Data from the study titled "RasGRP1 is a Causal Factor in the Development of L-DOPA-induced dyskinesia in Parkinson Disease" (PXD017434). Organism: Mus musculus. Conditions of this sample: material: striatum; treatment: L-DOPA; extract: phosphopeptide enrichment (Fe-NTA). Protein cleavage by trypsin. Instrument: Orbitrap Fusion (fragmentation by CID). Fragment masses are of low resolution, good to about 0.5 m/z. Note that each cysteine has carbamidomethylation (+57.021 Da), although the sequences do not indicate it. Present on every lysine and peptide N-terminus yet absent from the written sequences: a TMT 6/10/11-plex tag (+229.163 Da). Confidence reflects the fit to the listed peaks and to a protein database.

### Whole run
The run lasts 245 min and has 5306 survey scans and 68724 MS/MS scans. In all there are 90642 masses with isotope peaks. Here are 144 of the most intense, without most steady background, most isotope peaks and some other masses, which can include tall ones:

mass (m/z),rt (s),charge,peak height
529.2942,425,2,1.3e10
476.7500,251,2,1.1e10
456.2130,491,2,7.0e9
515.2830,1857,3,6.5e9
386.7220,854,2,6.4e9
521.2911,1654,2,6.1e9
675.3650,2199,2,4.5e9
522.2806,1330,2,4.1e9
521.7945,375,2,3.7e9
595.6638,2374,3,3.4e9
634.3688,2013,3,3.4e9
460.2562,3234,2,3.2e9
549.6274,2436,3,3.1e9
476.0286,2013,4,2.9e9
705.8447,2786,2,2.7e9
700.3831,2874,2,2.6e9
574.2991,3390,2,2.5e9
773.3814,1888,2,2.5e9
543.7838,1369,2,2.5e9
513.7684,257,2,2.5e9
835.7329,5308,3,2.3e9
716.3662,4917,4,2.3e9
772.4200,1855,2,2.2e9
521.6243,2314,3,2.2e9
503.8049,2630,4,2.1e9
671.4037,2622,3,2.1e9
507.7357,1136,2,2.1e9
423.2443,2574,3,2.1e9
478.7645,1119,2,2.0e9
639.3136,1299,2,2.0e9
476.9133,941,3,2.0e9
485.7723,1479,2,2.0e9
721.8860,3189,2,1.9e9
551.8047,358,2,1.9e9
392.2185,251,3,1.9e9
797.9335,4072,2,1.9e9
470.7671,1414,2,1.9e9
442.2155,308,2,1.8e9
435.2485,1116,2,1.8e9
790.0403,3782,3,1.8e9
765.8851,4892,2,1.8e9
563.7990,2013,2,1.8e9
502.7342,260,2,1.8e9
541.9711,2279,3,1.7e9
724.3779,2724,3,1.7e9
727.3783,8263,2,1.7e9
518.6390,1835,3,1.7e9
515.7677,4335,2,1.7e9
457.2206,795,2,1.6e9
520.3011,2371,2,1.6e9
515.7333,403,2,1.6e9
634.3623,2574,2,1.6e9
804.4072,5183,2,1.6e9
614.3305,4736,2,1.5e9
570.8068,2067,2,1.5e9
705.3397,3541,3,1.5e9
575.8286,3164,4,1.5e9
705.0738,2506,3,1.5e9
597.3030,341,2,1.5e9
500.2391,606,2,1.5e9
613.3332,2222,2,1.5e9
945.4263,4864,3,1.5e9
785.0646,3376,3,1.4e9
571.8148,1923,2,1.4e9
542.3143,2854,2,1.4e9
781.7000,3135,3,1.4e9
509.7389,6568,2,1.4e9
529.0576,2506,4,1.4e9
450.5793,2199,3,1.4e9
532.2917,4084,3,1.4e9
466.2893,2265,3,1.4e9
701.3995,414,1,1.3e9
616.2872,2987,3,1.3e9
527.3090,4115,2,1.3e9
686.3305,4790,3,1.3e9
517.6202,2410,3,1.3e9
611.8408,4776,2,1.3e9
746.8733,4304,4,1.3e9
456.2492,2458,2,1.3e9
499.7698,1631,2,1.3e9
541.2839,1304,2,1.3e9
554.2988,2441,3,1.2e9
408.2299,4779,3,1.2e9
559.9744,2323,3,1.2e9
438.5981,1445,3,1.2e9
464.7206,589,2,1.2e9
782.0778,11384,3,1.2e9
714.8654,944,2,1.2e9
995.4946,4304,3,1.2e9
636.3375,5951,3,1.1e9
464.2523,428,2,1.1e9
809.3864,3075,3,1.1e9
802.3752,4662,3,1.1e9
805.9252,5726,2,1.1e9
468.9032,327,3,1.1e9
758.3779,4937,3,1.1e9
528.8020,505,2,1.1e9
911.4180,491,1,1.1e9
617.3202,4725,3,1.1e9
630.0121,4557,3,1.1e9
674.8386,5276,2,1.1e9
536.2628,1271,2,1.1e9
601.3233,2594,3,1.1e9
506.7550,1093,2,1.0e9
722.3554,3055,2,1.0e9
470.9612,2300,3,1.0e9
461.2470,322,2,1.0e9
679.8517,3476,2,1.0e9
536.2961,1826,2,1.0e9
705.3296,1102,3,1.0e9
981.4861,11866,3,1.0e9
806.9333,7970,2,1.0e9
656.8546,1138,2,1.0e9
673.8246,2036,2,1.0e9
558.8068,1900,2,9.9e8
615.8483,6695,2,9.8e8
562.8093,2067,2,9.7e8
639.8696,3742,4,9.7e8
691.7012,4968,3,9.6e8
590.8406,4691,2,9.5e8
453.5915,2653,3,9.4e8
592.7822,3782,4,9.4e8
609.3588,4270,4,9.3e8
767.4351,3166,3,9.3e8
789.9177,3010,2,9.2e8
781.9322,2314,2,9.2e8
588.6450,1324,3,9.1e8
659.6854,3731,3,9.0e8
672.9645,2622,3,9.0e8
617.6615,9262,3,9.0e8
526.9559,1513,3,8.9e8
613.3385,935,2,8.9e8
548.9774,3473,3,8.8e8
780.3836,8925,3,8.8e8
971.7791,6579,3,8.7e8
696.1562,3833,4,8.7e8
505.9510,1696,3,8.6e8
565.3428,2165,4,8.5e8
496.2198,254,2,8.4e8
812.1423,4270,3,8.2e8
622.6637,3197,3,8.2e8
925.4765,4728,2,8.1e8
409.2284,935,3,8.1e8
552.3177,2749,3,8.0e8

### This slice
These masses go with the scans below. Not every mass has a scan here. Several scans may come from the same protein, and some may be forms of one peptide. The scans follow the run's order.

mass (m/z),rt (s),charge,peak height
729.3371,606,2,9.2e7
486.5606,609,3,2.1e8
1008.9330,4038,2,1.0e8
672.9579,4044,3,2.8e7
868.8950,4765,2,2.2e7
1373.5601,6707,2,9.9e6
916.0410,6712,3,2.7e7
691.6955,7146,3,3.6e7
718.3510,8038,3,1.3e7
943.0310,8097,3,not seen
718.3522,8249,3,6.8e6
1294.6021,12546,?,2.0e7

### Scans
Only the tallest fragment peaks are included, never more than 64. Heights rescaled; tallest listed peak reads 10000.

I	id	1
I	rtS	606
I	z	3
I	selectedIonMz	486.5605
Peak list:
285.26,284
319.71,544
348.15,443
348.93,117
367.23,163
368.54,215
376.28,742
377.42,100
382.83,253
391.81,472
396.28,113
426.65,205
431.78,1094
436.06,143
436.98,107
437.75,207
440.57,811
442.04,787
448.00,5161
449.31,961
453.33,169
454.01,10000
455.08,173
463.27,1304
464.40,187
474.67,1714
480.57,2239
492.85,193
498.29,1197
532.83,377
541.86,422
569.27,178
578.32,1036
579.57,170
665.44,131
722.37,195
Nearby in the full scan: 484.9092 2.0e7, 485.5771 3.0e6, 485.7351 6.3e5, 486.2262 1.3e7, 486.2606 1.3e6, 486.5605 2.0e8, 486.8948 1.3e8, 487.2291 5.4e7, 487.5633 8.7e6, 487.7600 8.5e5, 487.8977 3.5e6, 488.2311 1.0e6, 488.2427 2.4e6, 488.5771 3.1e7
Annotated peaks:
mz,ion
376.28,y1
463.27,y2
578.32,y3
722.37,y5
285.26,b3++
368.54,b4++
440.57,b6++
498.29,b7++
541.86,b8++
319.71,b4-H3PO4++
348.15,b5-H3PO4++
391.81,b6-H3PO4++
431.78,b6-H2O++
449.31,b7-H3PO4++
532.83,b8-H2O++
454.01,precursor-H3PO4+++
480.57,precursor-H2O+++
377.42,y1 isotope
464.40,y2 isotope
Call: HSDS(ph)GSDSK (confidence 95%)

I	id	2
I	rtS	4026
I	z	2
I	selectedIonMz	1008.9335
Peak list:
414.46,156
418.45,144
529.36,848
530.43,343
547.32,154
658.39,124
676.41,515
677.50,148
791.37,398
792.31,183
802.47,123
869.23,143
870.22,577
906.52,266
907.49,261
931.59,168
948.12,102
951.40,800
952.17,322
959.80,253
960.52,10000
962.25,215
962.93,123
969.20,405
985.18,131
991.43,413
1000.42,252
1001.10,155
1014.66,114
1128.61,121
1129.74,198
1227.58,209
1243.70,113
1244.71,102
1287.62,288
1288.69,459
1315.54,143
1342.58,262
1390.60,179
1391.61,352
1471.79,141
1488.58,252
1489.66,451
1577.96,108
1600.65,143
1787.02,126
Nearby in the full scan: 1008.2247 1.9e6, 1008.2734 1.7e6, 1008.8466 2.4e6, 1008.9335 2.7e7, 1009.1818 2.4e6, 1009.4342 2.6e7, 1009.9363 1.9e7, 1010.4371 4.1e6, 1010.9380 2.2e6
Annotated peaks:
mz,ion
547.32,y5
676.41,y6
791.37,y7
906.52,y8
1488.58,y13
529.36,b3
802.47,b6
1390.60,y13-H3PO4
1128.61,b9-H3PO4
1243.70,b10-H3PO4
530.43,b3 isotope
677.50,y6 isotope
792.31,y7 isotope
1244.71,b10-H3PO4 isotope
Call: IADSSVQT(ph)DDEEGEGR (confidence 75%); else IADSS(ph)VQTDDEEGEGR (confidence 15%); else IADS(ph)SVQTDDEEGEGR (confidence 10%)
Too few site-determining ions to place the modification firmly.

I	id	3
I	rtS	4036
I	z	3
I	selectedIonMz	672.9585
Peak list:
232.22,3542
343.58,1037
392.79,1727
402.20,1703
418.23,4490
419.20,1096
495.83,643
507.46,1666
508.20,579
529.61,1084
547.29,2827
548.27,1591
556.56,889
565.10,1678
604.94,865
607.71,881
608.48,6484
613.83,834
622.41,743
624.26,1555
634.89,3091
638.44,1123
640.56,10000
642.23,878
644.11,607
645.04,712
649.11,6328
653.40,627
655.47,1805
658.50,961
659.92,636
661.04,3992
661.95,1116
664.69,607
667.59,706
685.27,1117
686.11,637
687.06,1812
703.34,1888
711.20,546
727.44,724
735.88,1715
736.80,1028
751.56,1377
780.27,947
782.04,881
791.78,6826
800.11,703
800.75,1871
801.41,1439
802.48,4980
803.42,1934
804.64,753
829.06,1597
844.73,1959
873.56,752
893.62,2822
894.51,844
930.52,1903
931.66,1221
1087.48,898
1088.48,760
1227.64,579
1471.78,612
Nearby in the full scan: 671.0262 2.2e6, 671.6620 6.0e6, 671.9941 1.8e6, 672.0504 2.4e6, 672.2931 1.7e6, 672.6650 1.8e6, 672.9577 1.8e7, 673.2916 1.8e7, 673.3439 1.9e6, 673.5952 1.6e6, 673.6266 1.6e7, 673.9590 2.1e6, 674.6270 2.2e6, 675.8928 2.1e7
Annotated peaks:
mz,ion
232.22,y2
418.23,y4
547.29,y5
1087.48,y9
608.48,y10++
703.34,b5
930.52,b7
556.56,b8++
613.83,b9++
800.75,b12++
893.62,b14++
507.46,b8-H3PO4++
565.10,b9-H3PO4++
604.94,b9-H2O++
622.41,b10-H3PO4++
687.06,b11-H3PO4++
751.56,b12-H3PO4++
844.73,b14-H3PO4++
735.88,b11++ or y13-H2O++
802.48,b6 or y14++
829.06,b13++ or y15-H2O++
640.56,precursor-H3PO4+++
419.20,y4 isotope
931.66,b7 isotope
1088.48,y9 isotope
Call: IADSSVQT(ph)DDEEGEGR (confidence 99%)

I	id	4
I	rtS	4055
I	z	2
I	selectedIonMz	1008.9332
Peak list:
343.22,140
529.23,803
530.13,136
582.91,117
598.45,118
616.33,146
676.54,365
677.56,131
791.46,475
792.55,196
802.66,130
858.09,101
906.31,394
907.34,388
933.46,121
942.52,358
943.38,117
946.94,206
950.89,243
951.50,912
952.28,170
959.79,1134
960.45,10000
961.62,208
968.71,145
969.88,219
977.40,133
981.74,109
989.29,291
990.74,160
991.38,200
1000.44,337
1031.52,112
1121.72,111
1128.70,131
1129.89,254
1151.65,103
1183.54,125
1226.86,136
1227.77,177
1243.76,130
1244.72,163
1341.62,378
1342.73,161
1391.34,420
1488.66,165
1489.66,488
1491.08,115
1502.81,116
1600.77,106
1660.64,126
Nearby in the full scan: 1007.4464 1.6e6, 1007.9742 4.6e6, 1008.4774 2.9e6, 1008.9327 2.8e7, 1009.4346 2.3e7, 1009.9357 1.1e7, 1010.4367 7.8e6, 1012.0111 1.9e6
Annotated peaks:
mz,ion
676.54,y6
791.46,y7
906.31,y8
1341.62,b10
989.29,y9-H3PO4
1128.70,b9-H3PO4
1243.76,b10-H3PO4
529.23,b3 or y5-H2O
959.79,precursor-H3PO4++
677.56,y6 isotope
792.55,y7 isotope
1342.73,b10 isotope
Call: IADSSVQT(ph)DDEEGEGR (confidence 65%); else IADSS(ph)VQTDDEEGEGR (confidence 25%)
Too few site-determining ions to place the modification firmly.

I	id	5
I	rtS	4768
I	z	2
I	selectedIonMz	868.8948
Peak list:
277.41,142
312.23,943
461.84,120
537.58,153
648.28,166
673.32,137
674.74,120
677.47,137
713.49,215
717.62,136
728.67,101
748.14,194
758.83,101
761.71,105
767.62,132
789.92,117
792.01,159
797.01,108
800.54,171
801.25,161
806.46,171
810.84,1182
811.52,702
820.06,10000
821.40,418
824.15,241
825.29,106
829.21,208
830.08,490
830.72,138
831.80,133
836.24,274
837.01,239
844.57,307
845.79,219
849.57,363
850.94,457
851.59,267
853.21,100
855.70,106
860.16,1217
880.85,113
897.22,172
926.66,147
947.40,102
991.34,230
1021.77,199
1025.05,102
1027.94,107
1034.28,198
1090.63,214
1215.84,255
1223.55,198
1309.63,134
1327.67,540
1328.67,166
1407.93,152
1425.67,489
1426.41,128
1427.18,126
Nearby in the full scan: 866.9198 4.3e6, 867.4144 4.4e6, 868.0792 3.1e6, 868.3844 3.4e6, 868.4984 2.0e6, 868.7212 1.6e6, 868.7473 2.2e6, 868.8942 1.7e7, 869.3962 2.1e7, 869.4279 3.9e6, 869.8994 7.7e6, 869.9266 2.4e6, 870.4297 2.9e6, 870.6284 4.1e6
Annotated peaks:
mz,ion
312.23,y2
1090.63,y9
1425.67,b10
849.57,b6-H3PO4
1327.67,b10-H3PO4
820.06,precursor-H3PO4++
860.16,precursor-H2O++
1328.67,b10-H3PO4 isotope
Call: YS(ph)SVSNIYSDHR (confidence 55%); else YSS(ph)VSNIYSDHR (confidence 40%)
Too few site-determining ions to place the modification firmly.

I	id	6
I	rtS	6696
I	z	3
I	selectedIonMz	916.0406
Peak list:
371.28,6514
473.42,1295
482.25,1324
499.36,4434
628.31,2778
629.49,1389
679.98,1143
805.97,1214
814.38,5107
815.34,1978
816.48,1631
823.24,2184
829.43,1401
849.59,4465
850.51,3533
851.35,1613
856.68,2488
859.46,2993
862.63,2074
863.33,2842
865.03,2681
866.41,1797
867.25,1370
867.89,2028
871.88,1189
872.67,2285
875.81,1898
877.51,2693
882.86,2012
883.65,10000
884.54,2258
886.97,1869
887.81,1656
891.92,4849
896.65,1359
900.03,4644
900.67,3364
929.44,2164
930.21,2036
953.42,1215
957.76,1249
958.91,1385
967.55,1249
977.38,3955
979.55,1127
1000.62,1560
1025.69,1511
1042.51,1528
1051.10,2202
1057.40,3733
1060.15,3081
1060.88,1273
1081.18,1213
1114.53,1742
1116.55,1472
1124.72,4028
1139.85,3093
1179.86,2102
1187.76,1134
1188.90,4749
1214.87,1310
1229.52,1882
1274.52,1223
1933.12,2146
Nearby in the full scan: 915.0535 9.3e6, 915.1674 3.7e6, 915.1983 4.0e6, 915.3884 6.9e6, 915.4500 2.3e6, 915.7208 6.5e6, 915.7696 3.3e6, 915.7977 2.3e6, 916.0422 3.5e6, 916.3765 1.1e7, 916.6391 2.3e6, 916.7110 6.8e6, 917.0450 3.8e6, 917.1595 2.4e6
Annotated peaks:
mz,ion
371.28,y3
499.36,y4
628.31,y5
814.38,y6
929.44,y7
1000.62,y8
1114.53,y9
1229.52,y10
679.98,y11++
1042.51,y17++
849.59,b6
977.38,b7
1060.15,b16++
1124.72,b17++
1188.90,b18++
482.25,y4-NH3
865.03,b13-H2O++
957.76,b15-H2O++
1051.10,b16-H2O++
1139.85,b18-H3PO4++
900.67,y15-H3PO4++ or b14-H2O++
883.65,precursor-H3PO4+++
629.49,y5 isotope
815.34,y6 isotope
Call: SADCSVQT(ph)DDEDNADWEQPVR (confidence 60%); else SADCS(ph)VQTDDEDNADWEQPVR (confidence 35%)
Too few site-determining ions to place the modification firmly.

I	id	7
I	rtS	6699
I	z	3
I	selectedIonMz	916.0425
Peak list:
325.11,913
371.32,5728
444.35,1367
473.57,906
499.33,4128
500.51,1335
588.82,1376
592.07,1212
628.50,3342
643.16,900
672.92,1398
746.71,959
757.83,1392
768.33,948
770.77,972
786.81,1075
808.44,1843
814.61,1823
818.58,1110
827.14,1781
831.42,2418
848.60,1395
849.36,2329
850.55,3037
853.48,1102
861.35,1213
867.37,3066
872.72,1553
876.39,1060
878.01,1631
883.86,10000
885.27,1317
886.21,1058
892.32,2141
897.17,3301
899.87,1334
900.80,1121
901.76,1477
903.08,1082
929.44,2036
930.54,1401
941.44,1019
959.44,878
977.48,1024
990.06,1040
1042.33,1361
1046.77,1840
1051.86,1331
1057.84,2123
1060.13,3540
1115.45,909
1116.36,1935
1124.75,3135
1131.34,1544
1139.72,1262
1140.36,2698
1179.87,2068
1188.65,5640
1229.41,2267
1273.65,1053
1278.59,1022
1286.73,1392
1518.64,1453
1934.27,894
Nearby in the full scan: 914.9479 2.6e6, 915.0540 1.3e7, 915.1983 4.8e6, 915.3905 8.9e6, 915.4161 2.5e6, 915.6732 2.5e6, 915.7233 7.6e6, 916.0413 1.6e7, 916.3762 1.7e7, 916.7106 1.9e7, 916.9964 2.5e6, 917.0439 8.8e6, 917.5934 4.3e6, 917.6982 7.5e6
Annotated peaks:
mz,ion
371.32,y3
499.33,y4
628.50,y5
814.61,y6
929.44,y7
1229.41,y10
885.27,y14++
1042.33,y17++
849.36,b6
977.48,b7
1273.65,b9
1060.13,b16++
1124.75,b17++
1188.65,b18++
1286.73,b20++
876.39,y14-H2O++
990.06,y16-H2O++
831.42,b6-H2O
959.44,b7-H2O
1140.36,b8-H2O
1115.45,b17-H2O++
1139.72,b18-H3PO4++
1179.87,y19++ or b18-H2O++
883.86,precursor-H3PO4+++
500.51,y4 isotope
930.54,y7 isotope
Call: SADCSVQT(ph)DDEDNADWEQPVR (confidence 90%); else SADCS(ph)VQTDDEDNADWEQPVR (confidence 5%)
Too few site-determining ions to place the modification firmly.

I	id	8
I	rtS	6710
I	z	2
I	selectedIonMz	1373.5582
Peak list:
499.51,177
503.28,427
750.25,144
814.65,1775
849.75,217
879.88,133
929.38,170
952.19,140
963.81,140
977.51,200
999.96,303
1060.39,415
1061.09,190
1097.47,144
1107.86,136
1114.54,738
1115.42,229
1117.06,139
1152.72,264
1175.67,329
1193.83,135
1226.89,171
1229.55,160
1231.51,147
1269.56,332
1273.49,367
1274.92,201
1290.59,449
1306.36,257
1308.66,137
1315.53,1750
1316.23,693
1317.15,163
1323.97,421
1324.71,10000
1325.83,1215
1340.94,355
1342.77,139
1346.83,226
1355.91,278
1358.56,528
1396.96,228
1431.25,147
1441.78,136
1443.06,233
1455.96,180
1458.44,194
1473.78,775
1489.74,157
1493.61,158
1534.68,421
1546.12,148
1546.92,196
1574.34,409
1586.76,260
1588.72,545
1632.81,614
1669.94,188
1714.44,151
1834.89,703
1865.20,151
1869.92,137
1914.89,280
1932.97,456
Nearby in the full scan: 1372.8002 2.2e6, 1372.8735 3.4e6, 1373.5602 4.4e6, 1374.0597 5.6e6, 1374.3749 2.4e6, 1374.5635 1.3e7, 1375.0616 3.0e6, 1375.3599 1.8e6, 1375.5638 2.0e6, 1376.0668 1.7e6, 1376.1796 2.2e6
Annotated peaks:
mz,ion
814.65,y6
1114.54,y9
1358.56,y11
1473.78,y12
1588.72,y13
503.28,b3
1273.49,b9
1632.81,b12
1932.97,b15
1060.39,b8-H3PO4
1175.67,b9-H3PO4
1290.59,b10-H3PO4
1534.68,b12-H3PO4
1834.89,b15-H3PO4
1914.89,b15-H2O
1324.71,precursor-H3PO4++
1115.42,y9 isotope
Call: SADCSVQT(ph)DDEDNADWEQPVR (confidence 98%)

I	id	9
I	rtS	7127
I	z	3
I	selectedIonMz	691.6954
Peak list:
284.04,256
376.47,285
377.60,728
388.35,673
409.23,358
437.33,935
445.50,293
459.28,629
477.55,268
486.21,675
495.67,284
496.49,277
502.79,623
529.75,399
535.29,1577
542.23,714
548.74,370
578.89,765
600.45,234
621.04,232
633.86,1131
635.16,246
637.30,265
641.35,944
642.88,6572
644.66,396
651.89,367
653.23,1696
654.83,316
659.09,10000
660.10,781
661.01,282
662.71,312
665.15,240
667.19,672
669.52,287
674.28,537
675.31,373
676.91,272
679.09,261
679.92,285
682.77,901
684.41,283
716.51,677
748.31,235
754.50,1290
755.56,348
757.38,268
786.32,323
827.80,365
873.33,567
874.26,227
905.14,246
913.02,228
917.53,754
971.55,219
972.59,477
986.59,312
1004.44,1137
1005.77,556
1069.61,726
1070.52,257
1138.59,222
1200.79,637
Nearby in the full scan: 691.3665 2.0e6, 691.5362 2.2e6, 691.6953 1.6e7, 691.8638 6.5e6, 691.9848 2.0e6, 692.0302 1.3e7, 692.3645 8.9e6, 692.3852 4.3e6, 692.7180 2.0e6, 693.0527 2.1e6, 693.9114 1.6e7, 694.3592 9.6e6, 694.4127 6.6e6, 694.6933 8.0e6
Annotated peaks:
mz,ion
409.23,y3
786.32,y6
873.33,y7
437.33,y7++
972.59,y8
1069.61,y9
535.29,y9++
578.89,y10++
641.35,b4
754.50,b5
917.53,b6
1004.44,b7
1200.79,b9
971.55,y9-H3PO4
529.75,y10-H3PO4++
659.09,precursor-H3PO4+++
755.56,b5 isotope
874.26,y7 isotope
1070.52,y9 isotope
Call: SPQVLYSPVSPLS(ph)PHR (confidence 60%); else SPQVLYSPVS(ph)PLSPHR (confidence 40%)
Too few site-determining ions to place the modification firmly.

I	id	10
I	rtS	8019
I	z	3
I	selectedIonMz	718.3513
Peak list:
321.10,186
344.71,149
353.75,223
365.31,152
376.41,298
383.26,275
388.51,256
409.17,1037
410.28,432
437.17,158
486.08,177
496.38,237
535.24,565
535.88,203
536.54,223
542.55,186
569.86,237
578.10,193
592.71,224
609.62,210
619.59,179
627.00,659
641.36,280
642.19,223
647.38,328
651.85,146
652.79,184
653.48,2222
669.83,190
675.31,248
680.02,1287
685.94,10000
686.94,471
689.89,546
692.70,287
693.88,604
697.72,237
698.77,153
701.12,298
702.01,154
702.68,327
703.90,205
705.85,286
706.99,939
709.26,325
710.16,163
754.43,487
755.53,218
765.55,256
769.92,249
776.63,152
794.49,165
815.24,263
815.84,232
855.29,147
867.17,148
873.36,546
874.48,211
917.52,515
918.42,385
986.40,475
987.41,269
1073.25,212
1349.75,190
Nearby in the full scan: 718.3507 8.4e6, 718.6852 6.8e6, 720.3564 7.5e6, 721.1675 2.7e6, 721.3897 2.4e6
Annotated peaks:
mz,ion
409.17,y3
496.38,y4
353.75,y6++
873.36,y7
535.24,y9++
641.36,b4
754.43,b5
917.52,b6
569.86,y10-H3PO4++
675.31,b10-H3PO4++
685.94,precursor-H3PO4+++
755.53,b5 isotope
918.42,b6 isotope
Call: SPQVLYS(ph)PVS(ph)PLSPHR (confidence 98%)

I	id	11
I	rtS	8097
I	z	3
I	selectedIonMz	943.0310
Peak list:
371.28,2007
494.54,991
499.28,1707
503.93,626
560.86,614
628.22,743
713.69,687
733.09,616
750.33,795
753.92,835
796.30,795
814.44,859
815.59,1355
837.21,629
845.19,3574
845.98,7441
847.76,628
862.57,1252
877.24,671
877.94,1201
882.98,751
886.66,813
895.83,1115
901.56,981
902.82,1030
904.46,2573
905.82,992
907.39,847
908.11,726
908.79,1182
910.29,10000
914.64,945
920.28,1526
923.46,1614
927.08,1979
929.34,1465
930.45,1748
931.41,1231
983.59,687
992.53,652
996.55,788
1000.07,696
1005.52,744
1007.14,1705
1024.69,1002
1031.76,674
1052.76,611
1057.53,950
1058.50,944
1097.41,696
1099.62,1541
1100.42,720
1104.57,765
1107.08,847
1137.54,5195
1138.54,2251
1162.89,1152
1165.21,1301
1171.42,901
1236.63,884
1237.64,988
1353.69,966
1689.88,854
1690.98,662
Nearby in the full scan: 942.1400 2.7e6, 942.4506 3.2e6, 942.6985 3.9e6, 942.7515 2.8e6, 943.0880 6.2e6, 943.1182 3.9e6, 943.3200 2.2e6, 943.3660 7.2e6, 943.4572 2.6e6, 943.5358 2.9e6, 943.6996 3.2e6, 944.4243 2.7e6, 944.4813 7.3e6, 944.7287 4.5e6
Annotated peaks:
mz,ion
371.28,y3
499.28,y4
814.44,y6
929.34,y7
845.19,y14++
1137.54,b7
1007.14,b15++
983.59,y8-NH3
750.33,b11-H3PO4++
847.76,b12-H2O++
1171.42,y19-NH3++ or y19-H2O++
1138.54,b7 isotope
Call: S(ph)ADCS(ph)VQTDDEDNADWEQPVR picked at isotope +1 (confidence 50%); else SADCS(ph)VQT(ph)DDEDNADWEQPVR picked at isotope +1 (confidence 30%); else S(ph)ADCSVQT(ph)DDEDNADWEQPVR picked at isotope +1 (confidence 5%); else something unlisted (confidence 15%)
Too few site-determining ions to place the modification firmly.

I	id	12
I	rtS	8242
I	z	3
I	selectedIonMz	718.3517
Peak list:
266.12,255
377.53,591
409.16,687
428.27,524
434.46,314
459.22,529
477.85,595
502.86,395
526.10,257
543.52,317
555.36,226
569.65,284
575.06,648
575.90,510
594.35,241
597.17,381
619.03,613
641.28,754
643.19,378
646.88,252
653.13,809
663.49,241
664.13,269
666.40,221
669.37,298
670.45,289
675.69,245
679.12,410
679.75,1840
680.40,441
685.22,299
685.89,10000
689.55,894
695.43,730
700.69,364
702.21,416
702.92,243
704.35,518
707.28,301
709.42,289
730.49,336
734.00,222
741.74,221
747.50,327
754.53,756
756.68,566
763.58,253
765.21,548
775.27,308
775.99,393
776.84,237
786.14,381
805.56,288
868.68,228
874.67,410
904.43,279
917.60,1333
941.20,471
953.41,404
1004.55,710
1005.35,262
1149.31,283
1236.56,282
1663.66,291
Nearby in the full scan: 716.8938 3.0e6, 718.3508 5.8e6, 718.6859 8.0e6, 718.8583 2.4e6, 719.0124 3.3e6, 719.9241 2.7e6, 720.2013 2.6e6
Same precursor as scan 10, but 4 min later. A modification may sit on another residue here, which would move the fragments between the two sites. Recurring here: scan 10's b4, b5, b6 and y3.
Annotated peaks:
mz,ion
409.16,y3
689.55,y5
953.41,y7
1236.56,y10
619.03,y10++
641.28,b4
754.53,b5
917.60,b6
1004.55,b7
428.27,y7-H3PO4++
941.20,b15-H3PO4++
685.89,precursor-H3PO4+++
1005.35,b7 isotope
Call: SPQVLYSPVS(ph)PLS(ph)PHR (confidence 99%)

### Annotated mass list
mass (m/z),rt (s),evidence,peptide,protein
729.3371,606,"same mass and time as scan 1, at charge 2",HSDS(ph)GSDSK,Bsn
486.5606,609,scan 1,HSDS(ph)GSDSK,Bsn
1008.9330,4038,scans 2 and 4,IADSSVQT(ph)DDEEGEGR (site uncertain),Bsn
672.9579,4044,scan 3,IADSSVQT(ph)DDEEGEGR,Bsn
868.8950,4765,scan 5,YS(ph)SVSNIYSDHR (site uncertain),Bsn
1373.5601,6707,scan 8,SADCSVQT(ph)DDEDNADWEQPVR,Bsn
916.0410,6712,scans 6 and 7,SADCSVQT(ph)DDEDNADWEQPVR (site uncertain),Bsn
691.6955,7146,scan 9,SPQVLYSPVSPLS(ph)PHR (site uncertain),Bsn
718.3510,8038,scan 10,SPQVLYS(ph)PVS(ph)PLSPHR,Bsn
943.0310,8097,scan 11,S(ph)ADCS(ph)VQTDDEDNADWEQPVR picked at isotope +1 (site uncertain),Bsn
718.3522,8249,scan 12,SPQVLYSPVS(ph)PLS(ph)PHR,Bsn
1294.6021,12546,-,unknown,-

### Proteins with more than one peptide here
- Scans 1, 2, 3, 4, 5, 6, 7, 8, 9, 10, 11 and 12: 5 peptides of Protein bassoon (Bsn, O88737). These scans cover residues 2066-2077, 2588-2603, 2615-2635, 2644-2652 and 2799-2814 of its 3942 residues.